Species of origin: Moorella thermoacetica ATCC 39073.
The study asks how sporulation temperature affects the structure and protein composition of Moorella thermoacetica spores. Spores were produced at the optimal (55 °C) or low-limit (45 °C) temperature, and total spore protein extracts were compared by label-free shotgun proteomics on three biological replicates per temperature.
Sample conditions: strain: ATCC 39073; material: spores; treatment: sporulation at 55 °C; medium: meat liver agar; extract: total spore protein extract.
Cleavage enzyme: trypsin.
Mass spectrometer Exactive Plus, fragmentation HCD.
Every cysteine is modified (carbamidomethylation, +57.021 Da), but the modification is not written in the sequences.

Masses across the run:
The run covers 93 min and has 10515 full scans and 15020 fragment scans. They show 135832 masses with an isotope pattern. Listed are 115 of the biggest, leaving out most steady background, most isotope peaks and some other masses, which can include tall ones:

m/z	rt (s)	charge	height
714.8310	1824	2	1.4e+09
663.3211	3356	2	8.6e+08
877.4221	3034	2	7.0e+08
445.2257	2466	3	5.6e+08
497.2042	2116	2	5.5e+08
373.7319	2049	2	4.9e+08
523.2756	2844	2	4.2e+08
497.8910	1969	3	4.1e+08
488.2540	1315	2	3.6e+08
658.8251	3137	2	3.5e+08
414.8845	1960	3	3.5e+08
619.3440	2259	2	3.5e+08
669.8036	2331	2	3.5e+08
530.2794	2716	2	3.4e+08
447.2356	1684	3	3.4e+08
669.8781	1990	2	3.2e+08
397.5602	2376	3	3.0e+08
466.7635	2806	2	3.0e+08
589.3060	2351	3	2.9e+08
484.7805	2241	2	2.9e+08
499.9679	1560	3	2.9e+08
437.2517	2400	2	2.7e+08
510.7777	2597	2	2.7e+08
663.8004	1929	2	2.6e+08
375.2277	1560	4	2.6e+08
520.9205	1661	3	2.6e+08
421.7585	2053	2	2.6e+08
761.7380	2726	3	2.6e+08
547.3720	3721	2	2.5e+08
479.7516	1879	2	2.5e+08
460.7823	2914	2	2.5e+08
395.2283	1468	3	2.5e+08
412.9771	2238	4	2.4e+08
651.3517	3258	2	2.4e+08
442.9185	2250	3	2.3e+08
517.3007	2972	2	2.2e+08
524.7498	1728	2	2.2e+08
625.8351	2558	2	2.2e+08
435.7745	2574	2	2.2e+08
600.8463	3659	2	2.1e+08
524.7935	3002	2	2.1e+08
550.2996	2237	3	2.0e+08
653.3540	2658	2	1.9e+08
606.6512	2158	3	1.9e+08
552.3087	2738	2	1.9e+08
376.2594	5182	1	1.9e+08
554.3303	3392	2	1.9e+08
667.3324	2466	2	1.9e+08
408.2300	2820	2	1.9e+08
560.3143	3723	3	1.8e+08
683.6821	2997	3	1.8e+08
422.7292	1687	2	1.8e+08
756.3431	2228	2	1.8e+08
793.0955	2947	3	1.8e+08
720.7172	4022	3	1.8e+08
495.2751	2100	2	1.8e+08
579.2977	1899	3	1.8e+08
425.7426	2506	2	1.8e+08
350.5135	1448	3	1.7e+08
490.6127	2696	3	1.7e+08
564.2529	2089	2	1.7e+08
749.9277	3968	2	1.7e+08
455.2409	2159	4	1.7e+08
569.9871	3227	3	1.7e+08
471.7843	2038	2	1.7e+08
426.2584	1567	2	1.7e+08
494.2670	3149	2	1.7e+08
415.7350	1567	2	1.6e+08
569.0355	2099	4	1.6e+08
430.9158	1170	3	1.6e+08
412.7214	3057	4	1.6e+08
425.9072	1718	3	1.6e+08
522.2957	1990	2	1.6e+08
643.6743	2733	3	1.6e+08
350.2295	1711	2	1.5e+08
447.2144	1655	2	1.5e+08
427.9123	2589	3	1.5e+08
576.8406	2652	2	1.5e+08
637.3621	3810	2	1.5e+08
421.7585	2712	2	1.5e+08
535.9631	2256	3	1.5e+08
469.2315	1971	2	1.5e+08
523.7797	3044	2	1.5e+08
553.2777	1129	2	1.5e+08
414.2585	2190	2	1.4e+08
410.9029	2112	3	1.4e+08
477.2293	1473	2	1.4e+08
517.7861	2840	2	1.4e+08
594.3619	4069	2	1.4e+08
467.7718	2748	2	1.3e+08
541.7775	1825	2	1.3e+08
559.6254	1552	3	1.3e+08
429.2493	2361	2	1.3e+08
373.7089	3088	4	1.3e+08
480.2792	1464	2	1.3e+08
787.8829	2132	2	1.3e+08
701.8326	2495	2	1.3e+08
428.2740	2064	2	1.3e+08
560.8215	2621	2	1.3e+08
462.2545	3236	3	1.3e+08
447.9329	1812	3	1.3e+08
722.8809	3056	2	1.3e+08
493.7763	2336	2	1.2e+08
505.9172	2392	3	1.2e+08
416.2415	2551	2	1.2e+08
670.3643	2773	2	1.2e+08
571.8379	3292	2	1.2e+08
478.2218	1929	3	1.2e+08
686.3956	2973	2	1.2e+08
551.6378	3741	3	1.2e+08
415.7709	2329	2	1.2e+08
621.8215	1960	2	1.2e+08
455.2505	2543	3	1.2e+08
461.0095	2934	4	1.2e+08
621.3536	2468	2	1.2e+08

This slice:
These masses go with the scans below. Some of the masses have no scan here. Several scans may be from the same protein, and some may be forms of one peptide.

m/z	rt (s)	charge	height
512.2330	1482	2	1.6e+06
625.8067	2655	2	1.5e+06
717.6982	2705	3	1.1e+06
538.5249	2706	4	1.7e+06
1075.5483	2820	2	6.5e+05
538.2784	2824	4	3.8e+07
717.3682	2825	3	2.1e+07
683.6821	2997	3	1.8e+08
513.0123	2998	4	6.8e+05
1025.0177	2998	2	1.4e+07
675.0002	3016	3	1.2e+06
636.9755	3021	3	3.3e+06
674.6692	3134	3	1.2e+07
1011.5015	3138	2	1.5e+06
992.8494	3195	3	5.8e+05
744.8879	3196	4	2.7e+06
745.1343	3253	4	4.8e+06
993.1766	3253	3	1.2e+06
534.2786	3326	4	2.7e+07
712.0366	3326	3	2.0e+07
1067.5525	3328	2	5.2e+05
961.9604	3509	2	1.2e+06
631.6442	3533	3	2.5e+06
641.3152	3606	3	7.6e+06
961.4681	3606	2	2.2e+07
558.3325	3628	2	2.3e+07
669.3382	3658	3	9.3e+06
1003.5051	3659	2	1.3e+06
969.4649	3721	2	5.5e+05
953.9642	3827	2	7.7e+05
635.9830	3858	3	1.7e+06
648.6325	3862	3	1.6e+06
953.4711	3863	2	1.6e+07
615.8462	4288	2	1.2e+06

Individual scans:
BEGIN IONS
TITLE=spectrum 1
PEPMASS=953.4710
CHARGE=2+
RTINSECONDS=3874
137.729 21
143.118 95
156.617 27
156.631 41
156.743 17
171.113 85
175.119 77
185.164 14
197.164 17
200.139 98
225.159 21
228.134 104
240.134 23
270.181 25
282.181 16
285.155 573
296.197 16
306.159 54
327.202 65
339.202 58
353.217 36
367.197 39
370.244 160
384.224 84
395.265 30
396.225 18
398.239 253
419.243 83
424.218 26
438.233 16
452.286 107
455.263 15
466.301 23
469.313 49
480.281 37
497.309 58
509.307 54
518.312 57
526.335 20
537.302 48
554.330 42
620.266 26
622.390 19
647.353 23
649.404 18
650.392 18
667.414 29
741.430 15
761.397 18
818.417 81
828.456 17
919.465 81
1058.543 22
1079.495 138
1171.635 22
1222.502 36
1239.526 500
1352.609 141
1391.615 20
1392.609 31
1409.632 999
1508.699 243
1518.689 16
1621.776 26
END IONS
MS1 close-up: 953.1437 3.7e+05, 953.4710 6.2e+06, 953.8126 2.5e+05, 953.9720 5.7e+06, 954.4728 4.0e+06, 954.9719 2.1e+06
Matches:
1. GINLVGICCTGNEVLMR (99%)
Fragment matches: 143.12 [a2], 171.11 [b2], 175.12 [y1], 270.18 [int LVG], 285.16 [b3], 306.16 [y2], 327.20 [int NLV], 370.24 [a4], 384.22 [int NLVG], 398.24 [b4], 419.24 [y3], 469.31 [a5], 480.28 [b5-NH3], 497.31 [b5], 518.31 [y4], 526.34 [a6], 537.30 [b6-NH3], 554.33 [b6], 620.27 [y10^2], 647.35 [y5], 649.40 [b7-H2O], 650.39 [b7-NH3], 667.41 [b7], 761.40 [y6], 818.42 [y7], 919.47 [y8], 1079.50 [y9], 1222.50 [y10-NH3], 1239.53 [y10], 1352.61 [y11], 1391.62 [y12-H2O], 1392.61 [y12-NH3], 1409.63 [y12], 1508.70 [y13], 1621.78 [y14]
Probable second peptide in the scan: NLPAACVTPVEEGM[Oxidation]TVLTESPAVVEAR (3+, m/z 952.81): 228.13 [b2], 396.23 [b4], 828.46 [y8], 1058.54 [y10], 1171.64 [y11]

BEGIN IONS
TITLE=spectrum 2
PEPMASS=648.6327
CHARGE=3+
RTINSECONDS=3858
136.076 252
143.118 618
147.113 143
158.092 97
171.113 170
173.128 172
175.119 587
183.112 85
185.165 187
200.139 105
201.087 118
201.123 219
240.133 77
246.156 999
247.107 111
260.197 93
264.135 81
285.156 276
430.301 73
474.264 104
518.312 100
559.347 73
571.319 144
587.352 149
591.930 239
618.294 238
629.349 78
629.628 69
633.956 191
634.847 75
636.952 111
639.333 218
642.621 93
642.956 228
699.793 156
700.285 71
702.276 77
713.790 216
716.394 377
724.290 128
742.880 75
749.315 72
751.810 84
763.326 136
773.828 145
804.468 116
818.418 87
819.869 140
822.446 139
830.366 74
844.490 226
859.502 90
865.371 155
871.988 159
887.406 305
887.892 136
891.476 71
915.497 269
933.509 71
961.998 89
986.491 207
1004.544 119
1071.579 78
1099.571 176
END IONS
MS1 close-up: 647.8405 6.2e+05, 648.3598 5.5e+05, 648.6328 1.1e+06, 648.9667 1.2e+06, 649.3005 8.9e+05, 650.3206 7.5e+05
Matches:
1. GINLVGICCTGNEVLMR and a calcium ion in place of two protons (+37.947 Da), position not fixed by the fragments (40%)
Fragment matches: 143.12 [a2], 158.09 [y1-NH3], 171.11 [b2], 175.12 [y1], 285.16 [b3], 518.31 [y4], 591.93 [y15^3], 629.63 [y16^3], 642.96 [precursor-NH3^3], 724.29 [y12^2], 773.83 [y13^2], 830.37 [y14^2]

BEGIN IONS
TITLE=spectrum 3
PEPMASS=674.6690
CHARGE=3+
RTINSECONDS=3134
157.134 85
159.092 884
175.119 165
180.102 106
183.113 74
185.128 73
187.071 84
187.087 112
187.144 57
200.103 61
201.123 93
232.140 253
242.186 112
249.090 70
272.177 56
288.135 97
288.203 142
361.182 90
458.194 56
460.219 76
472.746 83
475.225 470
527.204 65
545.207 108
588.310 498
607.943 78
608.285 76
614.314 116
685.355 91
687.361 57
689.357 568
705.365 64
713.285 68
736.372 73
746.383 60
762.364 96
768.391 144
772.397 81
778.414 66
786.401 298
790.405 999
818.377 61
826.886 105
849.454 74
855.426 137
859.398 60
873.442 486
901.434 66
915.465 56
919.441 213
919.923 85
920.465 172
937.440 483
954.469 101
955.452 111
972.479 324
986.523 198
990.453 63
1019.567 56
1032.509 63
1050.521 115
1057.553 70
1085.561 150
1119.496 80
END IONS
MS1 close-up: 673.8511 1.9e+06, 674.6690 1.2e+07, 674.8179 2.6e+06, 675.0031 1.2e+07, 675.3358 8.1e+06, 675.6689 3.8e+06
Matches:
1. LKGEGEATWLM[Oxidation]TTINEGR (99%)
Fragment matches: 159.09 [imm W], 175.12 [y1], 187.07 [int GE], 232.14 [y2], 242.19 [b2], 249.09 [int M[Oxidation]T], 288.14 [int TW], 361.18 [y3], 458.19 [y4-NH3], 460.22 [y8-H2O^2], 475.23 [y4], 588.31 [y5], 608.29 [b11-NH3^2], 614.31 [b6], 685.36 [b7], 689.36 [y6], 768.39 [b8-H2O], 772.40 [y7-H2O], 786.40 [b8], 790.41 [y7], 873.44 [y8-CH4SO], 937.44 [y8], 954.47 [b9-H2O], 955.45 [b9-NH3], 972.48 [b9], 986.52 [y9-CH4SO], 1032.51 [y9-H2O], 1050.52 [y9], 1085.56 [b10]

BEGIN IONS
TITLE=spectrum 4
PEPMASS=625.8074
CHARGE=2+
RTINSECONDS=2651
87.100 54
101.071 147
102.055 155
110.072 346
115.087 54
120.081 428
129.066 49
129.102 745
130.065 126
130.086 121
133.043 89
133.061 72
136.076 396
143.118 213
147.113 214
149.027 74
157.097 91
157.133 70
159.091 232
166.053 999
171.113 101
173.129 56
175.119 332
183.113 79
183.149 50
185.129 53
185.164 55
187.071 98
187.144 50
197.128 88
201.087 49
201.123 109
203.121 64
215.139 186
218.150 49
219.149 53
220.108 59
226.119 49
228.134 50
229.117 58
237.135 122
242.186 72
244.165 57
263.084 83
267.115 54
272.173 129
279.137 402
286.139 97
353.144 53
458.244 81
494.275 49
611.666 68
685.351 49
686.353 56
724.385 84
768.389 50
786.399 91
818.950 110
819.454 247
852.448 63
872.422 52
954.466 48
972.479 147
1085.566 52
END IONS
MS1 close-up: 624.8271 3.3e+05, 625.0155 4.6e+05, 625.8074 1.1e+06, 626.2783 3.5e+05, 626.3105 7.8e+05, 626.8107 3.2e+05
Relative to scan 3, this peptide measures about 771.38 Da lighter. Shared peaks include scan 3's b2, b7, b8, b9 and b10. Shifted by that mass: that scan's y8 to 166.05 (y1 here), y9 to 279.14 (y2 here).
Matches:
1. LKGEGEATWLM[Oxidation] (99%)
Fragment matches: 102.06 [imm E], 159.09 [imm W], 166.05 [y1], 215.14 [y2-CH4SO], 242.19 [b2], 279.14 [y2], 685.35 [b7], 768.39 [b8-H2O], 786.40 [b8], 954.47 [b9-H2O], 972.48 [b9], 1085.57 [b10]

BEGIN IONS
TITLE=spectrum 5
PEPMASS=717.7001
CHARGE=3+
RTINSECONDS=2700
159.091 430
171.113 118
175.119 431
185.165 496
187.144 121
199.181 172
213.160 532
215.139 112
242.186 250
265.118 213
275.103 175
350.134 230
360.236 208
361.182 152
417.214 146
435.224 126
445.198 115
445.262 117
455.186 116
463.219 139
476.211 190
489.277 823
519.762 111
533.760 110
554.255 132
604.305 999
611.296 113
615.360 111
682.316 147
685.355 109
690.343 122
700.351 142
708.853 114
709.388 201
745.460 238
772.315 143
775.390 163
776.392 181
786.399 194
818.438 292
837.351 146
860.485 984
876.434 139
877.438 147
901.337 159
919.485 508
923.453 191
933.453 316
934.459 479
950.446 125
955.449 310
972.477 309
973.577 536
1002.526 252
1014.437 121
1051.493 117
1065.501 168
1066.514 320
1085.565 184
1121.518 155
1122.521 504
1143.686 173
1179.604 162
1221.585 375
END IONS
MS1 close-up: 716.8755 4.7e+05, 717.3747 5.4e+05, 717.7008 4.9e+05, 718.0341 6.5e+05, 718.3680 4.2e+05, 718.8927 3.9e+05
Against scan 3, this peptide measures about 129.09 Da heavier. The peaks in common include scan 3's b2, b7, b8, b9 and b10. Shifted by that mass: scan 3's y4 to 604.31 (y5 here), y6 to 818.44 (y7 here), y7 to 919.49 (y8 here), y8 to 1066.51 (y9 here), y9 to 1179.60 (y10 here).
Matches:
1. LKGEGEATWLM[Oxidation]TTIN[Deamidated]EGRK (99%)
Fragment matches: 159.09 [imm W], 242.19 [b2], 360.24 [y3], 463.22 [int LM[Oxidation]TT], 489.28 [y4], 533.76 [y9^2], 604.31 [y5], 685.36 [b7], 708.85 [b13-H2O^2], 786.40 [b8], 818.44 [y7], 919.49 [y8], 923.45 [y17-CH4SO^2], 955.45 [y17^2], 972.48 [b9], 1002.53 [y9-CH4SO], 1066.51 [y9], 1085.57 [b10], 1179.60 [y10]

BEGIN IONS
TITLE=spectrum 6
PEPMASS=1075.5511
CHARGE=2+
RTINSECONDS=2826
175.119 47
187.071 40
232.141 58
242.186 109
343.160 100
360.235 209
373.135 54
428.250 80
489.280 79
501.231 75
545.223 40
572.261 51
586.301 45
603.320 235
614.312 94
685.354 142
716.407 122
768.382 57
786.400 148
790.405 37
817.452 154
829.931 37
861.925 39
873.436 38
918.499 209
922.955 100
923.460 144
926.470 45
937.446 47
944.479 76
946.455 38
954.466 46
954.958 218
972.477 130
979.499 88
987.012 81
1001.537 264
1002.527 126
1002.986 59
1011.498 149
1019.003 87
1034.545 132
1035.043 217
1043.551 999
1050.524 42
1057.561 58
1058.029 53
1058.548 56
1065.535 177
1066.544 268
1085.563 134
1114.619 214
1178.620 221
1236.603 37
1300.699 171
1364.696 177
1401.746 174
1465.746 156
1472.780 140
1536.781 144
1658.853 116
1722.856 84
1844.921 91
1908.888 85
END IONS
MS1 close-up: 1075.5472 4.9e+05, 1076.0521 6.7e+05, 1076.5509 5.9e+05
Relative to scan 5, the neutral mass is about 0.99 Da lighter. The peaks in common include scan 5's b2, b7, b8, b9, b10, y3 and y4. Moved by the same mass: scan 5's y5 to 603.32, y7 to 817.45, y8 to 918.50, y9 to 1065.54, y10 to 1178.62.
Matches:
1. LKGEGEATWLM[Oxidation]TTINEGRK (99%)
Fragment matches: 187.07 [int GE], 242.19 [b2], 360.24 [y3], 373.14 [int GEGE], 428.25 [b4], 489.28 [y4], 603.32 [y5], 614.31 [b6], 685.35 [b7], 716.41 [y6], 768.38 [b8-H2O], 786.40 [b8], 817.45 [y7], 829.93 [y15-CH4SO^2], 861.93 [y15^2], 918.50 [y8], 922.96 [y17-CH4SO^2], 923.46 [y17-CH4SO^2 iso1], 944.48 [a9], 946.46 [y17-NH3^2], 954.47 [b9-H2O], 954.96 [y17^2], 972.48 [b9], 987.01 [y18-CH4SO^2], 1001.54 [y9-CH4SO], 1019.00 [y18^2], 1043.55 [precursor-CH4SO^2], 1057.56 [a10], 1065.54 [y9], 1066.54 [precursor-H2O^2], 1085.56 [b10], 1114.62 [y10-CH4SO], 1178.62 [y10], 1300.70 [y11-CH4SO], 1364.70 [y11], 1401.75 [y12-CH4SO], 1465.75 [y12], 1472.78 [y13-CH4SO], 1536.78 [y13], 1658.85 [y15-CH4SO], 1722.86 [y15], 1844.92 [y17-CH4SO]

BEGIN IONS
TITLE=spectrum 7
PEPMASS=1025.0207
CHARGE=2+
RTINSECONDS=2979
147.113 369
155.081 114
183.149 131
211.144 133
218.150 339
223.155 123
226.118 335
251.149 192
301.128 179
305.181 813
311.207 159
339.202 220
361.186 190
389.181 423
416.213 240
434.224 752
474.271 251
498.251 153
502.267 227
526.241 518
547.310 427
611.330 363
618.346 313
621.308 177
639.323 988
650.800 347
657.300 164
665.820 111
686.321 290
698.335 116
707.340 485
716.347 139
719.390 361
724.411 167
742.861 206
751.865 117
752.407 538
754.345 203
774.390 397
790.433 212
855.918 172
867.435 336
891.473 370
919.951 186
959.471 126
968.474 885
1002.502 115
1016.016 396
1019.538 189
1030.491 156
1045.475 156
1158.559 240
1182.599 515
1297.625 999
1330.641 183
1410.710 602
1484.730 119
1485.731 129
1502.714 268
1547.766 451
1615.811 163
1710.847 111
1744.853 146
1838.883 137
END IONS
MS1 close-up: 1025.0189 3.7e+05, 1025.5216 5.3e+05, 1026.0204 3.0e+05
Matches:
1. IPGAYHIDYQTATAIESAK (99%)
Fragment matches: 147.11 [y1], 155.08 [int PG], 183.15 [a2], 211.14 [b2], 218.15 [y2], 223.16 [int HI-CO], 226.12 [int PGA], 251.15 [int HI], 301.13 [int YH], 305.18 [y3], 311.21 [a4], 339.20 [b4], 389.18 [int PGAY], 416.21 [y4-H2O], 434.22 [y4], 474.27 [a5], 502.27 [b5], 526.24 [int PGAYH], 547.31 [y5], 611.33 [a6], 618.35 [y6], 621.31 [b6-H2O], 639.32 [b6], 665.82 [b12^2], 707.34 [b13-H2O^2], 716.35 [b13^2], 719.39 [y7], 724.41 [a7], 742.86 [b14-H2O^2], 751.87 [b14^2], 752.41 [b7], 774.39 [y14^2], 790.43 [y8], 855.92 [y15^2], 867.44 [b8], 891.47 [y9], 919.95 [y17^2], 959.47 [y18-H2O^2], 968.47 [y18^2], 1002.50 [y10-NH3], 1016.02 [precursor-H2O^2], 1019.54 [y10], 1030.49 [b9], 1158.56 [b10], 1182.60 [y11], 1297.63 [y12], 1330.64 [b12], 1410.71 [y13], 1484.73 [b14-H2O], 1485.73 [b14-H2O iso1], 1502.71 [b14], 1547.77 [y14], 1615.81 [b15], 1710.85 [y15], 1744.85 [b16], 1838.88 [y17]

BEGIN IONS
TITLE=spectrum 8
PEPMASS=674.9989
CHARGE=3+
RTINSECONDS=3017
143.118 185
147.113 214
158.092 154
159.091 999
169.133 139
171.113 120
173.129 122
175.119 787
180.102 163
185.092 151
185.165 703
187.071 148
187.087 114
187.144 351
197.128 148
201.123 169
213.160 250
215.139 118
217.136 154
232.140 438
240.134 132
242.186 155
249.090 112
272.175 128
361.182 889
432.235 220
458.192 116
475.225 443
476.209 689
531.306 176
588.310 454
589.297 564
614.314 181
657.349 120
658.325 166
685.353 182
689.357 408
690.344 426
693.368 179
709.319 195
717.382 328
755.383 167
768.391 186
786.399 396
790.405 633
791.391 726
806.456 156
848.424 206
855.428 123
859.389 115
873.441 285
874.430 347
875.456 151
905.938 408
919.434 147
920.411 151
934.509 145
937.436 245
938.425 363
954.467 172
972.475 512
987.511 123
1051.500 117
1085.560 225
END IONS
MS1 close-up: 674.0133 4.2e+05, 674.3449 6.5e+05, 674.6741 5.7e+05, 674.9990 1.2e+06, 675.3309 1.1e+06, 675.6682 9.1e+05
Relative to scan 3, this peptide measures about 0.99 Da heavier. Recurring here: scan 3's b6, b7, b8, b9, b10, y1, y2 and y3. Moved by the same mass: scan 3's y4 to 476.21, y5 to 589.30, y6 to 690.34, y7 to 791.39, y8 to 938.43.
Matches:
1. LKGEGEATWLM[Oxidation]TTIN[Deamidated]EGR (90%)
Fragment matches: 158.09 [y1-NH3], 159.09 [imm W], 175.12 [y1], 187.07 [int GE], 187.14 [int TI-CO], 197.13 [int TI-H2O], 215.14 [int TI], 232.14 [y2], 242.19 [b2], 249.09 [int M[Oxidation]T], 361.18 [y3], 476.21 [y4], 589.30 [y5], 614.31 [b6], 658.33 [b12-H2O^2], 685.35 [b7], 690.34 [y6], 768.39 [b8-H2O], 786.40 [b8], 791.39 [y7], 874.43 [y8-CH4SO], 920.41 [y8-H2O], 938.43 [y8], 954.47 [b9-H2O], 972.48 [b9], 987.51 [y9-CH4SO], 1051.50 [y9], 1085.56 [b10]

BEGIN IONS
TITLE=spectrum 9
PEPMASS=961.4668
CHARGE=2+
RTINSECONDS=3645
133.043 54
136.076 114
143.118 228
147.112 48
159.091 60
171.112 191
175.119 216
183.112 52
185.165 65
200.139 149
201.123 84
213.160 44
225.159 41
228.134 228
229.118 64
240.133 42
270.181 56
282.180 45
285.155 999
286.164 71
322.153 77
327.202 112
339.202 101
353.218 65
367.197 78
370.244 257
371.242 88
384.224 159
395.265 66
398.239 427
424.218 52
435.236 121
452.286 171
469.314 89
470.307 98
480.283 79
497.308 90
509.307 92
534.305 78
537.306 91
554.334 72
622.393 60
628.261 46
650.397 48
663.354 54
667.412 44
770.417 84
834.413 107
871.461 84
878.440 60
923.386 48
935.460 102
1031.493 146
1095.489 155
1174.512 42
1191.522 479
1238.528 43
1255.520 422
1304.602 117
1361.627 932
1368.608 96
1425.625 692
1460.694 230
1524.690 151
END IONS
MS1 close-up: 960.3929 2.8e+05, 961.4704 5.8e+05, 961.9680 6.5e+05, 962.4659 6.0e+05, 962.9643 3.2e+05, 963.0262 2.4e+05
Relative to scan 1, this peptide measures about 15.99 Da heavier. Shared peaks include scan 1's b2, b3, b4, b5, b7 and y1. Shifted by that mass: that scan's y2 to 322.15, y3 to 435.24, y4 to 534.31, y5 to 663.35, y7 to 834.41.
Matches:
1. GINLVGICCTGNEVLM[Oxidation]R (99%)
Fragment matches: 133.04 [imm C(cam)], 143.12 [a2], 171.11 [b2], 175.12 [y1], 185.17 [int LV-CO], 200.14 [int IN-CO], 201.12 [int EV-CO], 213.16 [int LV], 228.13 [int IN], 229.12 [int EV], 270.18 [int LVG], 285.16 [b3], 322.15 [y2], 327.20 [int NLV], 370.24 [a4], 371.24 [y3-CH4SO], 384.22 [int NLVG], 398.24 [b4], 435.24 [y3], 469.31 [a5], 470.31 [y4-CH4SO], 480.28 [b5-NH3], 497.31 [b5], 534.31 [y4], 537.31 [b6-NH3], 628.26 [y10^2], 663.35 [y5], 667.41 [b7], 770.42 [y7-CH4SO], 834.41 [y7], 871.46 [y8-CH4SO], 935.46 [y8], 1031.49 [y9-CH4SO], 1095.49 [y9], 1191.52 [y10-CH4SO], 1255.52 [y10], 1304.60 [y11-CH4SO], 1361.63 [y12-CH4SO], 1368.61 [y11], 1425.63 [y12], 1460.69 [y13-CH4SO], 1524.69 [y13]

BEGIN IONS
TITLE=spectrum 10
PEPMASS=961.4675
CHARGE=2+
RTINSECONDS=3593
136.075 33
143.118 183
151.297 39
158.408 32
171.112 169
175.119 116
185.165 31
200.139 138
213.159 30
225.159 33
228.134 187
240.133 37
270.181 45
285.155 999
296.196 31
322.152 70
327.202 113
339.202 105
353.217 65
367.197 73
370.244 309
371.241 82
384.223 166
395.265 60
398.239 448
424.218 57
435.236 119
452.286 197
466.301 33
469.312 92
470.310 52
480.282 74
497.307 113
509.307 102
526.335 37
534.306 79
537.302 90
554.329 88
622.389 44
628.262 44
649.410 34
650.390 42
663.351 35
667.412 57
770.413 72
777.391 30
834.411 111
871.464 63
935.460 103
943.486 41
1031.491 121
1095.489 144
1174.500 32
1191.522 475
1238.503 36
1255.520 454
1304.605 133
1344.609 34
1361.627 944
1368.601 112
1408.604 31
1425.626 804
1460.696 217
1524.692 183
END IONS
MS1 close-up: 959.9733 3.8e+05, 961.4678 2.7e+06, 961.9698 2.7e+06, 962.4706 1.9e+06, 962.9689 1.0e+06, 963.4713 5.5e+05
Same precursor as scan 9. Shared peaks include that scan's y7, y8, y9, y10, y10^2, y11, y12 and y13.
Matches:
1. GINLVGICCTGNEVLM[Oxidation]R (99%)
Fragment matches: 143.12 [a2], 171.11 [b2], 175.12 [y1], 185.17 [int LV-CO], 200.14 [int IN-CO], 213.16 [int LV], 228.13 [int IN], 270.18 [int LVG], 285.16 [b3], 322.15 [y2], 327.20 [int NLV], 370.24 [a4], 371.24 [y3-CH4SO], 384.22 [int NLVG], 398.24 [b4], 435.24 [y3], 469.31 [a5], 470.31 [y4-CH4SO], 480.28 [b5-NH3], 497.31 [b5], 526.34 [a6], 534.31 [y4], 537.30 [b6-NH3], 554.33 [b6], 628.26 [y10^2], 650.39 [b7-NH3], 663.35 [y5], 667.41 [b7], 770.41 [y7-CH4SO], 777.39 [y6], 834.41 [y7], 871.46 [y8-CH4SO], 935.46 [y8], 1031.49 [y9-CH4SO], 1095.49 [y9], 1191.52 [y10-CH4SO], 1238.50 [y10-NH3], 1255.52 [y10], 1304.61 [y11-CH4SO], 1361.63 [y12-CH4SO], 1368.60 [y11], 1408.60 [y12-NH3], 1425.63 [y12], 1460.70 [y13-CH4SO], 1524.69 [y13]

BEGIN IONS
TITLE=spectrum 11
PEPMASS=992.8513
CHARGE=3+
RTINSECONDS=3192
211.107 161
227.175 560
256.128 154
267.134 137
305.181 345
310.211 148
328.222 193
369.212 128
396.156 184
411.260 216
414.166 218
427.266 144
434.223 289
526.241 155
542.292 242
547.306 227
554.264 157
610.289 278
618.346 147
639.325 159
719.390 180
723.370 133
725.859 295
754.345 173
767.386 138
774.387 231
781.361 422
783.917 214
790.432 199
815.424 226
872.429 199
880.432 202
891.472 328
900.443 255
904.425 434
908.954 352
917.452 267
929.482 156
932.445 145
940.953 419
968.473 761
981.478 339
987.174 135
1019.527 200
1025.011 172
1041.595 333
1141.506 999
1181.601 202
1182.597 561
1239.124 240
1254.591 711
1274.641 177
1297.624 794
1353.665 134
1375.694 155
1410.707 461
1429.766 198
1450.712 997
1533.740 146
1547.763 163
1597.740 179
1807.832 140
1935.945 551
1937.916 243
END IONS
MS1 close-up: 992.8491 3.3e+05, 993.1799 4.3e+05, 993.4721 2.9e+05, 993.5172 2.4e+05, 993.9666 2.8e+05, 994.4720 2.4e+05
Against scan 7, the neutral mass is about 927.51 Da heavier. The peaks in common include that scan's y9, y10, y11, y12, y13, y14, y14^2 and y18^2. Shifted by that mass: scan 7's b5 to 1429.77 (b14 here).
Matches:
1. IITTADNAKIPGAYHIDYQTATAIESAK (99%)
Fragment matches: 227.18 [b2], 305.18 [y3], 310.21 [b3-H2O], 328.22 [b3], 411.26 [b4-H2O], 427.27 [int NAKI], 434.22 [y4], 526.24 [int PGAYH], 547.31 [y5], 618.35 [y6], 639.33 [int PGAYHI], 719.39 [y7], 774.39 [y14^2], 783.92 [b15^2], 790.43 [y8], 891.47 [y9], 917.45 [y26^3], 968.47 [y18^2], 987.17 [precursor-NH3^3], 1019.53 [y10], 1025.01 [y19^2], 1041.60 [b10], 1181.60 [y22^2], 1182.60 [y11], 1239.12 [y23^2], 1274.64 [y24^2], 1297.62 [y12], 1375.69 [y26^2], 1410.71 [y13], 1429.77 [b14], 1547.76 [y14], 1935.95 [y18]

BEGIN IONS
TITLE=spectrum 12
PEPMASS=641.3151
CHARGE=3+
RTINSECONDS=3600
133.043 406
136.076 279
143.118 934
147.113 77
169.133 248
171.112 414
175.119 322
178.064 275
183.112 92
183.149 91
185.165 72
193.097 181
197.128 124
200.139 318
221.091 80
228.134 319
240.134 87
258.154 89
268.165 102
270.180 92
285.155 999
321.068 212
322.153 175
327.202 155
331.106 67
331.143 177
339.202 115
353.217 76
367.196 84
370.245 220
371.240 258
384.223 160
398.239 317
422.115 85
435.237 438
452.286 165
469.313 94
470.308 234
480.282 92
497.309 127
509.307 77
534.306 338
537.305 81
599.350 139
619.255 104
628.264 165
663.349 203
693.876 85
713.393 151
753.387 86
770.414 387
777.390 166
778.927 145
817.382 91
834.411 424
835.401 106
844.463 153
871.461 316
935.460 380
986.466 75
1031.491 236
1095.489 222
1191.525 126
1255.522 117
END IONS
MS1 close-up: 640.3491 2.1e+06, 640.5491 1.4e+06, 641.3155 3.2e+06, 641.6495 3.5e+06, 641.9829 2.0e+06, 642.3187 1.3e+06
The same neutral mass as scan 10, in a different charge state and at about the same time. The peaks in common include scan 10's y4, y5, y6, y7, y8, y9, y10 and y10^2.
Matches:
1. GINLVGICCTGNEVLM[Oxidation]R (99%)
Fragment matches: 133.04 [imm C(cam)], 143.12 [a2], 171.11 [b2], 175.12 [y1], 200.14 [int IN-CO], 228.13 [int IN], 258.15 [y2-CH4SO], 270.18 [int LVG], 285.16 [b3], 321.07 [int CC], 322.15 [y2], 327.20 [int NLV], 331.14 [int GIC], 370.25 [a4], 371.24 [y3-CH4SO], 384.22 [int NLVG], 398.24 [b4], 422.12 [int CCT], 435.24 [y3], 469.31 [a5], 470.31 [y4-CH4SO], 480.28 [b5-NH3], 497.31 [b5], 534.31 [y4], 537.31 [b6-NH3], 599.35 [y5-CH4SO], 619.26 [y10-H2O^2], 628.26 [y10^2], 663.35 [y5], 713.39 [y6-CH4SO], 770.41 [y7-CH4SO], 777.39 [y6], 817.38 [y7-NH3], 834.41 [y7], 871.46 [y8-CH4SO], 935.46 [y8], 1031.49 [y9-CH4SO], 1095.49 [y9], 1191.53 [y10-CH4SO], 1255.52 [y10]

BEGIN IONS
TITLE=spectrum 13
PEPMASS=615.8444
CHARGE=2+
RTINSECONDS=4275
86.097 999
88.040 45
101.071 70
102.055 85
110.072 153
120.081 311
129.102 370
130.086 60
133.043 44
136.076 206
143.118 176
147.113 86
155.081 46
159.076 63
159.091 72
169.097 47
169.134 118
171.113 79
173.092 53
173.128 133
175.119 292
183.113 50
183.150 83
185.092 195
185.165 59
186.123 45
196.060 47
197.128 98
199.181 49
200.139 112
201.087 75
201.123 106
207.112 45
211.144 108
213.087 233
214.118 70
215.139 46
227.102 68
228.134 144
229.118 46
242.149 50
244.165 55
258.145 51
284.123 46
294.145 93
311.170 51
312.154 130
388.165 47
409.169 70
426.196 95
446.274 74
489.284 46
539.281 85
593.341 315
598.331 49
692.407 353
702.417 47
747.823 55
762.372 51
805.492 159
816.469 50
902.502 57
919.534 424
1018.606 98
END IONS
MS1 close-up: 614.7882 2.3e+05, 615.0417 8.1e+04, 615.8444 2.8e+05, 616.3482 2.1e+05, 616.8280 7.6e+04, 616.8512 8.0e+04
Matches:
1. DPVNLVFSAIR (99%)
Fragment matches: 86.10 [imm L/I], 88.04 [a1], 120.08 [imm F], 159.08 [int SA], 169.13 [int PV-CO], 175.12 [y1], 185.09 [a2], 186.12 [int VN-CO], 197.13 [int PV], 200.14 [int NL-CO], 213.09 [b2], 214.12 [int VN], 228.13 [int NL], 294.15 [b3-H2O], 311.17 [int PVN], 312.15 [b3], 409.17 [b4-NH3], 426.20 [b4], 446.27 [y4], 539.28 [b5], 593.34 [y5], 692.41 [y6], 805.49 [y7], 902.50 [y8-NH3], 919.53 [y8], 1018.61 [y9]

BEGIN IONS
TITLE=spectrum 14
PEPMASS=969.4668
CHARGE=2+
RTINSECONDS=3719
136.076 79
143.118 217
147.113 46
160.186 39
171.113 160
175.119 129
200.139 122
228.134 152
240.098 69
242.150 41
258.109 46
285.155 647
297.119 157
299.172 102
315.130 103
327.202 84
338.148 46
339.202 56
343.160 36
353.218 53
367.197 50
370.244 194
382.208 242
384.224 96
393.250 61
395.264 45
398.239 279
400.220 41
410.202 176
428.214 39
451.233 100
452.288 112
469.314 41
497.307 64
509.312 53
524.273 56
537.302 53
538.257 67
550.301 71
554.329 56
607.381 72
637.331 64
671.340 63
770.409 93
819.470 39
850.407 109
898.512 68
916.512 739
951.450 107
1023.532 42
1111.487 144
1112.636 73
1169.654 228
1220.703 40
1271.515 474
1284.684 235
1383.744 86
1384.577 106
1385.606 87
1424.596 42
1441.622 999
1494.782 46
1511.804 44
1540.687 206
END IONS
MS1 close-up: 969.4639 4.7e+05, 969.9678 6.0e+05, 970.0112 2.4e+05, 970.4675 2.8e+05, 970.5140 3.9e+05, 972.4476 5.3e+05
Against scan 1, the neutral mass is about 31.99 Da heavier. Shared peaks include that scan's b2, b3, b4, b5, b6 and y1. Moved by the same mass: that scan's y2 to 338.15, y3 to 451.23, y4 to 550.30, y7 to 850.41, y8 to 951.45.
Matches:
1. GINLVGICCTGNEVLM[Dioxidation]R (90%)
Fragment matches: 143.12 [a2], 171.11 [b2], 175.12 [y1], 200.14 [int IN-CO], 228.13 [int IN], 285.16 [b3], 327.20 [int NLV], 338.15 [y2], 343.16 [int NEV], 370.24 [a4], 384.22 [int NLVG], 398.24 [b4], 451.23 [y3], 469.31 [a5], 497.31 [b5], 537.30 [b6-NH3], 550.30 [y4], 554.33 [b6], 850.41 [y7], 951.45 [y8], 1111.49 [y9], 1271.52 [y10], 1424.60 [y12-NH3], 1441.62 [y12], 1540.69 [y13]

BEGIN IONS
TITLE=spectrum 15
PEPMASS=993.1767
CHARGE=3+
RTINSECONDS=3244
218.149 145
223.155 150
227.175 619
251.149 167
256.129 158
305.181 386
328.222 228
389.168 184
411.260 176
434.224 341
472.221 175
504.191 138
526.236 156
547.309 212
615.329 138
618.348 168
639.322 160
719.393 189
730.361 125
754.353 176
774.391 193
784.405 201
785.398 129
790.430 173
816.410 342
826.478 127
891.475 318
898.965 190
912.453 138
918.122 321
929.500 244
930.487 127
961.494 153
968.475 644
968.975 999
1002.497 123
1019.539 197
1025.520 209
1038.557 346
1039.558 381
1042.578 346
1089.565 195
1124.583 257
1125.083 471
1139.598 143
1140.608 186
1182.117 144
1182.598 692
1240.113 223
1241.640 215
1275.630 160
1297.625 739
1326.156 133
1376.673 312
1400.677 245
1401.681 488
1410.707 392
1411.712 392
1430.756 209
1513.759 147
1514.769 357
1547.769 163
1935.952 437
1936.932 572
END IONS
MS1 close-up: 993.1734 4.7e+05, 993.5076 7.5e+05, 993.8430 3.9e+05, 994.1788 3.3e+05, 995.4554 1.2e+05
Against scan 11, this peptide measures about 0.98 Da heavier. Shared peaks include scan 11's y10, y11, y12, y13, y14, y14^2, y18 and y18^2. Moved by the same mass, divided by the ion's charge: that scan's b10 to 1042.58, b14 to 1430.76, b15^2 to 784.41.
Matches:
1. IITTADN[Deamidated]AKIPGAYHIDYQTATAIESAK (95%)
Fragment matches: 218.15 [y2], 223.16 [int HI-CO], 227.18 [b2], 251.15 [int HI], 305.18 [y3], 328.22 [b3], 389.17 [int TTAD], 411.26 [b4-H2O], 434.22 [y4], 547.31 [y5], 615.33 [b6], 618.35 [y6], 639.32 [int PGAYHI], 719.39 [y7], 730.36 [b7], 774.39 [y14^2], 784.41 [b15^2], 790.43 [y8], 891.48 [y9], 929.50 [b9], 968.48 [y18^2], 968.98 [y18^2 iso1], 1002.50 [y10-NH3], 1019.54 [y10], 1042.58 [b10], 1124.58 [y21^2], 1125.08 [y21^2 iso1], 1182.60 [y11], 1297.63 [y12], 1410.71 [y13], 1411.71 [y13 iso1], 1430.76 [b14], 1547.77 [y14], 1935.95 [y18]

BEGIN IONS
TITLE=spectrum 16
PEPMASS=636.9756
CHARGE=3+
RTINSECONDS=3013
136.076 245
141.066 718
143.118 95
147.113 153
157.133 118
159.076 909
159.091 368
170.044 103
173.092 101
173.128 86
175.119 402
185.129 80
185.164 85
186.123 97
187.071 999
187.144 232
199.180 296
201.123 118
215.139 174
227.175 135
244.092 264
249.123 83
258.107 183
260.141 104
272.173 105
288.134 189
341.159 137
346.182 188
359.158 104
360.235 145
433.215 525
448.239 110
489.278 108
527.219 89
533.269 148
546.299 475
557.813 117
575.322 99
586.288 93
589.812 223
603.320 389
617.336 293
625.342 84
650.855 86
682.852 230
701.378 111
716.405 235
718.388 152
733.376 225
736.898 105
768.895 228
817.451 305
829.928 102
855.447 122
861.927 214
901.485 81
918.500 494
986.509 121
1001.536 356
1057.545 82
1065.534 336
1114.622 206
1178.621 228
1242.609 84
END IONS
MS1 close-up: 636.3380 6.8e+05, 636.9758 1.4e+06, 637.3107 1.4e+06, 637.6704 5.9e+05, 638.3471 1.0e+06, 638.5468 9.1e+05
Compared with scan 6, this peptide measures about 241.18 Da lighter. Recurring here: that scan's y4, y5, y6, y7, y8, y9, y10 and y15^2. Shifted by that mass: scan 6's b4 to 187.07 (b2 here).
Matches:
1. GEGEATWLM[Oxidation]TTINEGRK (99%)
Fragment matches: 147.11 [y1], 159.08 [a2], 159.09 [imm W], 173.09 [int AT], 187.07 [b2], 187.14 [int TI-CO], 215.14 [int TI], 244.09 [b3], 258.11 [int GEA], 260.14 [int TW-CO], 288.13 [int TW], 359.16 [int GEAT], 360.24 [y3], 489.28 [y4], 533.27 [y9^2], 557.81 [y10-CH4SO^2], 586.29 [y5-NH3], 589.81 [y10^2], 603.32 [y5], 650.86 [y11-CH4SO^2], 682.85 [y11^2], 701.38 [y12-CH4SO^2], 716.41 [y6], 733.38 [y12^2], 736.90 [y13-CH4SO^2], 768.90 [y13^2], 817.45 [y7], 829.93 [y15-CH4SO^2], 861.93 [y15^2], 918.50 [y8], 1001.54 [y9-CH4SO], 1065.53 [y9], 1114.62 [y10-CH4SO], 1178.62 [y10]

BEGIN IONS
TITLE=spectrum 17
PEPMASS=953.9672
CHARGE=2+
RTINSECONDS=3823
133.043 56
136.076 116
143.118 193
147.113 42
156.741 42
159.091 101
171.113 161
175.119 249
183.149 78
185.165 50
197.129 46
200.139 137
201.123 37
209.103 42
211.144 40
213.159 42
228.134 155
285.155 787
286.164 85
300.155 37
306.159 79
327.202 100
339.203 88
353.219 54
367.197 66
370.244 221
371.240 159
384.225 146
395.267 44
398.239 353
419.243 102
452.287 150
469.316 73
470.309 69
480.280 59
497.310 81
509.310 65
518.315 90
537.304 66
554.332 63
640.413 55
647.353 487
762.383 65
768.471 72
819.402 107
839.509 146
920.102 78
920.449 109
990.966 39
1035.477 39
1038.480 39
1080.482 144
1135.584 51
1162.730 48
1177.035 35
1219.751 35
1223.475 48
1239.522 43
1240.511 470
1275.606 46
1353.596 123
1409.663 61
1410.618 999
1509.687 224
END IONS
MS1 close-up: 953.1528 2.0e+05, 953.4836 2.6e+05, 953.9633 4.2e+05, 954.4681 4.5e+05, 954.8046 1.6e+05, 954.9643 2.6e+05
Compared with scan 1, this peptide measures about 0.99 Da heavier. The peaks in common include that scan's b4, b5, b6, y1, y2, y3, y4 and y5. Shifted by that mass: scan 1's y6 to 762.38, y7 to 819.40, y8 to 920.45, y9 to 1080.48, y10 to 1240.51.
Matches:
1. GINLVGICCTGN[Deamidated]EVLMR (99%)
Fragment matches: 133.04 [imm C(cam)], 143.12 [a2], 171.11 [b2], 175.12 [y1], 185.17 [int LV-CO], 200.14 [int IN-CO], 213.16 [int LV], 228.13 [int IN], 285.16 [b3], 306.16 [y2], 327.20 [int NLV], 370.24 [a4], 384.23 [int NLVG], 398.24 [b4], 419.24 [y3], 469.32 [a5], 480.28 [b5-NH3], 497.31 [b5], 518.32 [y4], 537.30 [b6-NH3], 554.33 [b6], 647.35 [y5], 762.38 [y6], 819.40 [y7], 920.45 [y8], 1080.48 [y9], 1223.48 [y10-NH3], 1240.51 [y10], 1353.60 [y11], 1410.62 [y12], 1509.69 [y13]

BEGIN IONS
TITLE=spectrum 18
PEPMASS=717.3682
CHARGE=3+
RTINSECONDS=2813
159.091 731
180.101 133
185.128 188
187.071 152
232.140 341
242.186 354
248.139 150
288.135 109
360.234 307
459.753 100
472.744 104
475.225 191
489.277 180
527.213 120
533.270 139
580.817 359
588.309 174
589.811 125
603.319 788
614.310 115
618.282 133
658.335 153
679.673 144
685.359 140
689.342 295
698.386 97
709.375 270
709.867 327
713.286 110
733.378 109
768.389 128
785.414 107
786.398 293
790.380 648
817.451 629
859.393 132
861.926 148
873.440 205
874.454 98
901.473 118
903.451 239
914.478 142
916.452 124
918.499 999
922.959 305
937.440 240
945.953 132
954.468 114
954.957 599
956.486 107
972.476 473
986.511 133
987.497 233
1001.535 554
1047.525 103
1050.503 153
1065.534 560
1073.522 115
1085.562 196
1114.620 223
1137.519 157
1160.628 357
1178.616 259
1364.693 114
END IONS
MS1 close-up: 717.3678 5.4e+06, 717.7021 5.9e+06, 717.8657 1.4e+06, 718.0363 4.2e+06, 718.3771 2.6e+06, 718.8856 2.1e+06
Same neutral mass as scan 6, in a different charge state and at about the same time. The peaks in common include that scan's y5, y7, y8, y9, y10, y11, y15^2 and y17^2.
Matches:
1. LKGEGEATWLM[Oxidation]TTINEGRK (99%)
Fragment matches: 159.09 [imm W], 187.07 [int GE], 242.19 [b2], 288.14 [int TW], 360.23 [y3], 459.75 [y8^2], 489.28 [y4], 533.27 [y9^2], 589.81 [y10^2], 603.32 [y5], 614.31 [b6], 679.67 [y18^3], 733.38 [y12^2], 768.39 [b8-H2O], 786.40 [b8], 817.45 [y7], 861.93 [y15^2], 901.47 [y8-NH3], 918.50 [y8], 922.96 [y17-CH4SO^2], 945.95 [y17-H2O^2], 954.47 [b9-H2O], 954.96 [y17^2], 972.48 [b9], 1001.54 [y9-CH4SO], 1047.53 [y9-H2O], 1065.53 [y9], 1085.56 [b10], 1114.62 [y10-CH4SO], 1178.62 [y10], 1364.69 [y11]

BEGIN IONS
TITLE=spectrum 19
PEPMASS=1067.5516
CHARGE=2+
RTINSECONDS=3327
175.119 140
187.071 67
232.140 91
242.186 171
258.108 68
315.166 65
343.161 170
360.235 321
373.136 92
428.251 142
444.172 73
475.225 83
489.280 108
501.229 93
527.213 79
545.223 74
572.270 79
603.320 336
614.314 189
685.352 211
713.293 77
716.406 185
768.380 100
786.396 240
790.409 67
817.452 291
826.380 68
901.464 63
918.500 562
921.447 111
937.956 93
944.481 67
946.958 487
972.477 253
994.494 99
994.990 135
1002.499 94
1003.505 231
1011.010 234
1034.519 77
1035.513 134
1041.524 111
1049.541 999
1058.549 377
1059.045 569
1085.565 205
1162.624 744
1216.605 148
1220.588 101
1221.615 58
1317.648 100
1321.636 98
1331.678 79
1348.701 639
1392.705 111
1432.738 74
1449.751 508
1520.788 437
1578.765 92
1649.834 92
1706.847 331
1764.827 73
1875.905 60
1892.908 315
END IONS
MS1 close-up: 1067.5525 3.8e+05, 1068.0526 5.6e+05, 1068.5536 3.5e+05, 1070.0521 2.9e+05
Against scan 18, this peptide measures about 15.99 Da lighter. The peaks in common include scan 18's b8, b9, b10, y3, y4, y5, y7 and y8. Shifted by that mass, divided by the ion's charge: that scan's y9 to 1049.54, y10 to 1162.62, y11 to 1348.70, y17^2 to 946.96.
Matches:
1. LKGEGEATWLMTTINEGRK (99%)
Fragment matches: 187.07 [int GE], 242.19 [b2], 258.11 [int GEA], 315.17 [int KGE], 360.24 [y3], 373.14 [int GEGE], 428.25 [b4], 489.28 [y4], 603.32 [y5], 614.31 [b6], 685.35 [b7], 716.41 [y6], 786.40 [b8], 817.45 [y7], 918.50 [y8], 937.96 [y17-H2O^2], 944.48 [a9], 946.96 [y17^2], 972.48 [b9], 994.49 [b18^2], 994.99 [b18^2 iso1], 1002.50 [y18-NH3^2], 1011.01 [y18^2], 1049.54 [y9], 1058.55 [precursor-H2O^2], 1059.05 [precursor-NH3^2], 1085.57 [b10], 1162.62 [y10], 1216.61 [b11], 1317.65 [b12], 1331.68 [y11-NH3], 1348.70 [y11], 1449.75 [y12], 1520.79 [y13], 1649.83 [y14], 1706.85 [y15], 1875.91 [y17-NH3], 1892.91 [y17]

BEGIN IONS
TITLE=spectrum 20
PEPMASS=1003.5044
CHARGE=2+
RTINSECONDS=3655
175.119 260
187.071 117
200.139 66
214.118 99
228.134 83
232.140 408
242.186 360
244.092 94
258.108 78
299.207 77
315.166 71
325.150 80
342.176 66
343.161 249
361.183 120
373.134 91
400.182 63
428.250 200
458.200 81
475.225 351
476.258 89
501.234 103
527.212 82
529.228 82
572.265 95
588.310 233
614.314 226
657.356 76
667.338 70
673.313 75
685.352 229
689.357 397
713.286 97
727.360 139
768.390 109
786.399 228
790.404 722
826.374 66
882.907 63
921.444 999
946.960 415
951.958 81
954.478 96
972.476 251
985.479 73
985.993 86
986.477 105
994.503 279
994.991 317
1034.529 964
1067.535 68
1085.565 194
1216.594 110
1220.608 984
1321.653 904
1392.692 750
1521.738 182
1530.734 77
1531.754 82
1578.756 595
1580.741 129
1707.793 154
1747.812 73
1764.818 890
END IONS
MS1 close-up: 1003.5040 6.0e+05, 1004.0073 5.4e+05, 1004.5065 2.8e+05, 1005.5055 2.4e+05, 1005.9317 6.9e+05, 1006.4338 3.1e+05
Compared with scan 3, the neutral mass is about 15.99 Da lighter. Recurring here: that scan's b10, y1, y2, y3, y4, y5, y6 and y7. Shifted by that mass: that scan's y8 to 921.44, y9 to 1034.53.
Matches:
1. LKGEGEATWLMTTINEGR (99%)
Fragment matches: 175.12 [y1], 187.07 [int GE], 200.14 [int IN-CO], 228.13 [int IN], 232.14 [y2], 242.19 [b2], 244.09 [int NE], 258.11 [int GEA], 299.21 [b3], 315.17 [int KGE], 361.18 [y3], 373.13 [int GEGE], 428.25 [b4], 458.20 [y4-NH3], 475.23 [y4], 588.31 [y5], 614.31 [b6], 657.36 [a7], 667.34 [b7-H2O], 685.35 [b7], 689.36 [y6], 768.39 [b8-H2O], 786.40 [b8], 790.40 [y7], 882.91 [y16^2], 921.44 [y8], 946.96 [y17^2], 972.48 [b9], 994.50 [precursor-H2O^2], 994.99 [precursor-NH3^2], 1034.53 [y9], 1085.57 [b10], 1216.59 [b11], 1220.61 [y10], 1321.65 [y11], 1392.69 [y12], 1521.74 [y13], 1578.76 [y14], 1707.79 [y15], 1764.82 [y16]

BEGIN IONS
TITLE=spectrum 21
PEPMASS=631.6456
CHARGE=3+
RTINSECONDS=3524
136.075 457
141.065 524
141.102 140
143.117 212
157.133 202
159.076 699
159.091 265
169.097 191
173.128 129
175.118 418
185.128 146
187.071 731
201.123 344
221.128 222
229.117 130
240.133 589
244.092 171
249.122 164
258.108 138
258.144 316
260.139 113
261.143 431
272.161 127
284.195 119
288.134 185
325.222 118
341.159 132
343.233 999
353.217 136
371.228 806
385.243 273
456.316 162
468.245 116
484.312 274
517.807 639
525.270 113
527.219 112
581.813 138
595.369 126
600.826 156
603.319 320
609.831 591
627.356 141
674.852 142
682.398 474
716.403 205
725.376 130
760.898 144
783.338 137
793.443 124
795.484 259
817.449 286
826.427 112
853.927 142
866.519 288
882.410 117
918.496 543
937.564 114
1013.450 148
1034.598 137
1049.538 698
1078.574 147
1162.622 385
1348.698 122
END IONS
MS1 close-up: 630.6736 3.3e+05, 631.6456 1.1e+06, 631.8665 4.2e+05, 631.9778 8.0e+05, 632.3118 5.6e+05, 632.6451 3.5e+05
Compared with scan 16, this peptide measures about 15.99 Da lighter. The peaks in common include that scan's b2, b3, y5, y6, y7 and y8. Moved by the same mass, divided by the ion's charge: that scan's y9 to 1049.54, y9^2 to 525.27, y10 to 1162.62, y10^2 to 581.81, y11^2 to 674.85.
Matches:
1. GEGEATWLMTTINEGRK (99%)
Fragment matches: 159.08 [a2], 159.09 [imm W], 187.07 [b2], 244.09 [b3], 258.11 [int GEA], 525.27 [y9^2], 581.81 [y10^2], 603.32 [y5], 674.85 [y11^2], 716.40 [y6], 725.38 [y12^2], 760.90 [y13^2], 817.45 [y7], 853.93 [y15^2], 918.50 [y8], 1049.54 [y9], 1162.62 [y10], 1348.70 [y11]
Probable second peptide in the scan: LDPAAISGLLHR (2+, m/z 631.86): 175.12 [y1], 229.12 [b2], 468.25 [b5], 595.37 [y5], 682.40 [y6], 795.48 [y7], 866.52 [y8]

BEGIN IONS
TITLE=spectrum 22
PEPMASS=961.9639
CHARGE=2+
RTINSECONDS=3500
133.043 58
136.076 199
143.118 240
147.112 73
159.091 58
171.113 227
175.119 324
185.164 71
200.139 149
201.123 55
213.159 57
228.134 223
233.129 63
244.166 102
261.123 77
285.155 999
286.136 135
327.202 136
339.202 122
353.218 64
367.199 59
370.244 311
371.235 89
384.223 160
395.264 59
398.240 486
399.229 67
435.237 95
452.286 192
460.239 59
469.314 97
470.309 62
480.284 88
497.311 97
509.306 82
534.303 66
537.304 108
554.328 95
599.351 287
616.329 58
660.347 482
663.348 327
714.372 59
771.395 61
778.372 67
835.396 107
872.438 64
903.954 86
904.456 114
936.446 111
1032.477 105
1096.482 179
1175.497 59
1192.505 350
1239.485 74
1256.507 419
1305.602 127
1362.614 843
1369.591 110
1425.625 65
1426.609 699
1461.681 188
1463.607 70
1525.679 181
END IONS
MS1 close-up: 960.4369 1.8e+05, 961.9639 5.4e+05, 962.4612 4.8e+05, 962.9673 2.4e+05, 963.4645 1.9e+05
Compared with scan 12, this peptide measures about 0.99 Da heavier. Shared peaks include scan 12's b2, b3, b4, b5, y1, y3, y4 and y5. Shifted by that mass: that scan's y6 to 778.37, y7 to 835.40, y8 to 936.45, y9 to 1096.48, y10 to 1256.51.
Matches:
1. GINLVGICCTGN[Deamidated]EVLM[Oxidation]R (99%)
Fragment matches: 133.04 [imm C(cam)], 143.12 [a2], 171.11 [b2], 175.12 [y1], 185.16 [int LV-CO], 200.14 [int IN-CO], 213.16 [int LV], 228.13 [int IN], 285.16 [b3], 327.20 [int NLV], 370.24 [a4], 384.22 [int NLVG], 398.24 [b4], 435.24 [y3], 469.31 [a5], 470.31 [y4-CH4SO], 480.28 [b5-NH3], 497.31 [b5], 534.30 [y4], 537.30 [b6-NH3], 554.33 [b6], 599.35 [y5-CH4SO], 663.35 [y5], 714.37 [y6-CH4SO], 771.40 [y7-CH4SO], 778.37 [y6], 835.40 [y7], 936.45 [y8], 1032.48 [y9-CH4SO], 1096.48 [y9], 1192.51 [y10-CH4SO], 1239.49 [y10-NH3], 1256.51 [y10], 1362.61 [y12-CH4SO], 1369.59 [y11], 1426.61 [y12], 1461.68 [y13-CH4SO], 1525.68 [y13]

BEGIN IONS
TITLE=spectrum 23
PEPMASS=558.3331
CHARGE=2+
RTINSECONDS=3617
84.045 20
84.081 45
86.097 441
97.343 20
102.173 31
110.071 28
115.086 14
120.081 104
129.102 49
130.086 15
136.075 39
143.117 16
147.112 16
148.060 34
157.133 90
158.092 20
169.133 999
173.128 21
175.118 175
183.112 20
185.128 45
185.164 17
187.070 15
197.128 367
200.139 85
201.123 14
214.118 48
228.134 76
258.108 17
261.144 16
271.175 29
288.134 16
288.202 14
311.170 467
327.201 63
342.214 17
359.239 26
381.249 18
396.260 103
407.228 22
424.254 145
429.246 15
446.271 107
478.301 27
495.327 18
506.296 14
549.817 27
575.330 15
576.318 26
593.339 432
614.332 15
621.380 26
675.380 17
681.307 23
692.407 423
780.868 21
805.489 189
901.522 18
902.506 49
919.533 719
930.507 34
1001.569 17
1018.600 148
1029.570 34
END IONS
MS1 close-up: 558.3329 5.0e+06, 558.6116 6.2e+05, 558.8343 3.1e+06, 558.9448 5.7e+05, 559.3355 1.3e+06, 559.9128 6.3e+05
Compared with scan 13, the neutral mass is about 115.02 Da lighter. Shared peaks include scan 13's y1, y4, y5, y6, y7, y8 and y9. Moved by the same mass: that scan's b3 to 197.13 (b2 here), b4 to 311.17 (b3 here), b5 to 424.25 (b4 here).
Matches:
1. PVNLVFSAIR (99%)
Fragment matches: 86.10 [imm L/I], 120.08 [imm F], 157.13 [int AI-CO], 158.09 [y1-NH3], 169.13 [a2], 175.12 [y1], 185.13 [int AI], 197.13 [b2], 200.14 [int NL-CO], 214.12 [int VN], 228.13 [int NL], 271.18 [y2-NH3], 288.20 [y2], 311.17 [b3], 327.20 [int VNL], 342.21 [y3-NH3], 359.24 [y3], 396.26 [a4], 407.23 [b4-NH3], 424.25 [b4], 429.25 [y4-NH3], 446.27 [y4], 506.30 [b5-NH3], 549.82 [precursor-NH3^2], 575.33 [y5-H2O], 576.32 [y5-NH3], 593.34 [y5], 675.38 [y6-NH3], 692.41 [y6], 805.49 [y7], 901.52 [y8-H2O], 902.51 [y8-NH3], 919.53 [y8], 1001.57 [y9-NH3], 1018.60 [y9]

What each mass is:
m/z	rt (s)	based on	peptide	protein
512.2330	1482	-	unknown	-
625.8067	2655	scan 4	LKGEGEATWLM[Oxidation]	Carbon monoxide dehydrogenase/acetyl-CoA synthase subunit beta (P27989)
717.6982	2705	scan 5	LKGEGEATWLM[Oxidation]TTIN[Deamidated]EGRK	Carbon monoxide dehydrogenase/acetyl-CoA synthase subunit beta (P27989)
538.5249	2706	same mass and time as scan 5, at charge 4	LKGEGEATWLM[Oxidation]TTIN[Deamidated]EGRK	Carbon monoxide dehydrogenase/acetyl-CoA synthase subunit beta (P27989)
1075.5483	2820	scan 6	LKGEGEATWLM[Oxidation]TTINEGRK	Carbon monoxide dehydrogenase/acetyl-CoA synthase subunit beta (P27989)
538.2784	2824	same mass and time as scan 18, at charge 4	LKGEGEATWLM[Oxidation]TTINEGRK	Carbon monoxide dehydrogenase/acetyl-CoA synthase subunit beta (P27989)
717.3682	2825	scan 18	LKGEGEATWLM[Oxidation]TTINEGRK	Carbon monoxide dehydrogenase/acetyl-CoA synthase subunit beta (P27989)
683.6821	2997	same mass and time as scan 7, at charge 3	IPGAYHIDYQTATAIESAK	Carbon monoxide dehydrogenase/acetyl-CoA synthase subunit beta (P27989)
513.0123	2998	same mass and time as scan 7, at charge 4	IPGAYHIDYQTATAIESAK	Carbon monoxide dehydrogenase/acetyl-CoA synthase subunit beta (P27989)
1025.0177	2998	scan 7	IPGAYHIDYQTATAIESAK	Carbon monoxide dehydrogenase/acetyl-CoA synthase subunit beta (P27989)
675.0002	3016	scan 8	LKGEGEATWLM[Oxidation]TTIN[Deamidated]EGR	Carbon monoxide dehydrogenase/acetyl-CoA synthase subunit beta (P27989)
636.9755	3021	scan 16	GEGEATWLM[Oxidation]TTINEGRK	Carbon monoxide dehydrogenase/acetyl-CoA synthase subunit beta (P27989)
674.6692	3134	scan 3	LKGEGEATWLM[Oxidation]TTINEGR	Carbon monoxide dehydrogenase/acetyl-CoA synthase subunit beta (P27989)
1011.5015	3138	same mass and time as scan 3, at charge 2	LKGEGEATWLM[Oxidation]TTINEGR	Carbon monoxide dehydrogenase/acetyl-CoA synthase subunit beta (P27989)
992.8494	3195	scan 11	IITTADNAKIPGAYHIDYQTATAIESAK	Carbon monoxide dehydrogenase/acetyl-CoA synthase subunit beta (P27989)
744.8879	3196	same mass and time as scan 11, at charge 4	IITTADNAKIPGAYHIDYQTATAIESAK	Carbon monoxide dehydrogenase/acetyl-CoA synthase subunit beta (P27989)
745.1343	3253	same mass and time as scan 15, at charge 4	IITTADN[Deamidated]AKIPGAYHIDYQTATAIESAK	Carbon monoxide dehydrogenase/acetyl-CoA synthase subunit beta (P27989)
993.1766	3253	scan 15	IITTADN[Deamidated]AKIPGAYHIDYQTATAIESAK	Carbon monoxide dehydrogenase/acetyl-CoA synthase subunit beta (P27989)
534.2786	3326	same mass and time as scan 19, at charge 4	LKGEGEATWLMTTINEGRK	Carbon monoxide dehydrogenase/acetyl-CoA synthase subunit beta (P27989)
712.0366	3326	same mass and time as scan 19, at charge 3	LKGEGEATWLMTTINEGRK	Carbon monoxide dehydrogenase/acetyl-CoA synthase subunit beta (P27989)
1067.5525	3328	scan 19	LKGEGEATWLMTTINEGRK	Carbon monoxide dehydrogenase/acetyl-CoA synthase subunit beta (P27989)
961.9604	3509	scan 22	GINLVGICCTGN[Deamidated]EVLM[Oxidation]R	Carbon monoxide dehydrogenase/acetyl-CoA synthase subunit beta (P27989)
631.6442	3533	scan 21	GEGEATWLMTTINEGRK	Carbon monoxide dehydrogenase/acetyl-CoA synthase subunit beta (P27989)
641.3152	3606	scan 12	GINLVGICCTGNEVLM[Oxidation]R	Carbon monoxide dehydrogenase/acetyl-CoA synthase subunit beta (P27989)
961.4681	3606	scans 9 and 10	GINLVGICCTGNEVLM[Oxidation]R	Carbon monoxide dehydrogenase/acetyl-CoA synthase subunit beta (P27989)
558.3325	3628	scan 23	PVNLVFSAIR	Carbon monoxide dehydrogenase/acetyl-CoA synthase subunit beta (P27989)
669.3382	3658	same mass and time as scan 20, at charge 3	LKGEGEATWLMTTINEGR	Carbon monoxide dehydrogenase/acetyl-CoA synthase subunit beta (P27989)
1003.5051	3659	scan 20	LKGEGEATWLMTTINEGR	Carbon monoxide dehydrogenase/acetyl-CoA synthase subunit beta (P27989)
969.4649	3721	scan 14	GINLVGICCTGNEVLM[Dioxidation]R	Carbon monoxide dehydrogenase/acetyl-CoA synthase subunit beta (P27989)
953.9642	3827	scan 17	GINLVGICCTGN[Deamidated]EVLMR	Carbon monoxide dehydrogenase/acetyl-CoA synthase subunit beta (P27989)
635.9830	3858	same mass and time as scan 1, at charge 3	GINLVGICCTGNEVLMR	Carbon monoxide dehydrogenase/acetyl-CoA synthase subunit beta (P27989)
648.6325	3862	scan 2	GINLVGICCTGNEVLMR + a calcium ion in place of two protons (+37.947 Da) (site open) (only a guess)	Carbon monoxide dehydrogenase/acetyl-CoA synthase subunit beta (P27989), if the peptide is right
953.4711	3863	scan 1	GINLVGICCTGNEVLMR	Carbon monoxide dehydrogenase/acetyl-CoA synthase subunit beta (P27989)
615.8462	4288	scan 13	DPVNLVFSAIR	Carbon monoxide dehydrogenase/acetyl-CoA synthase subunit beta (P27989)

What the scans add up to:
- Scans 1, 3, 4, 5, 6, 7, 8, 9, 10, 11, 12, 13, 14, 15, 16, 17, 18, 19, 20, 21, 22 and 23: 9 peptides of Carbon monoxide dehydrogenase/acetyl-CoA synthase subunit beta (P27989). These scans cover residues 177-195, 226-236, 309-325 and 371-398 of its 674 residues. Scan 2 may belong here too.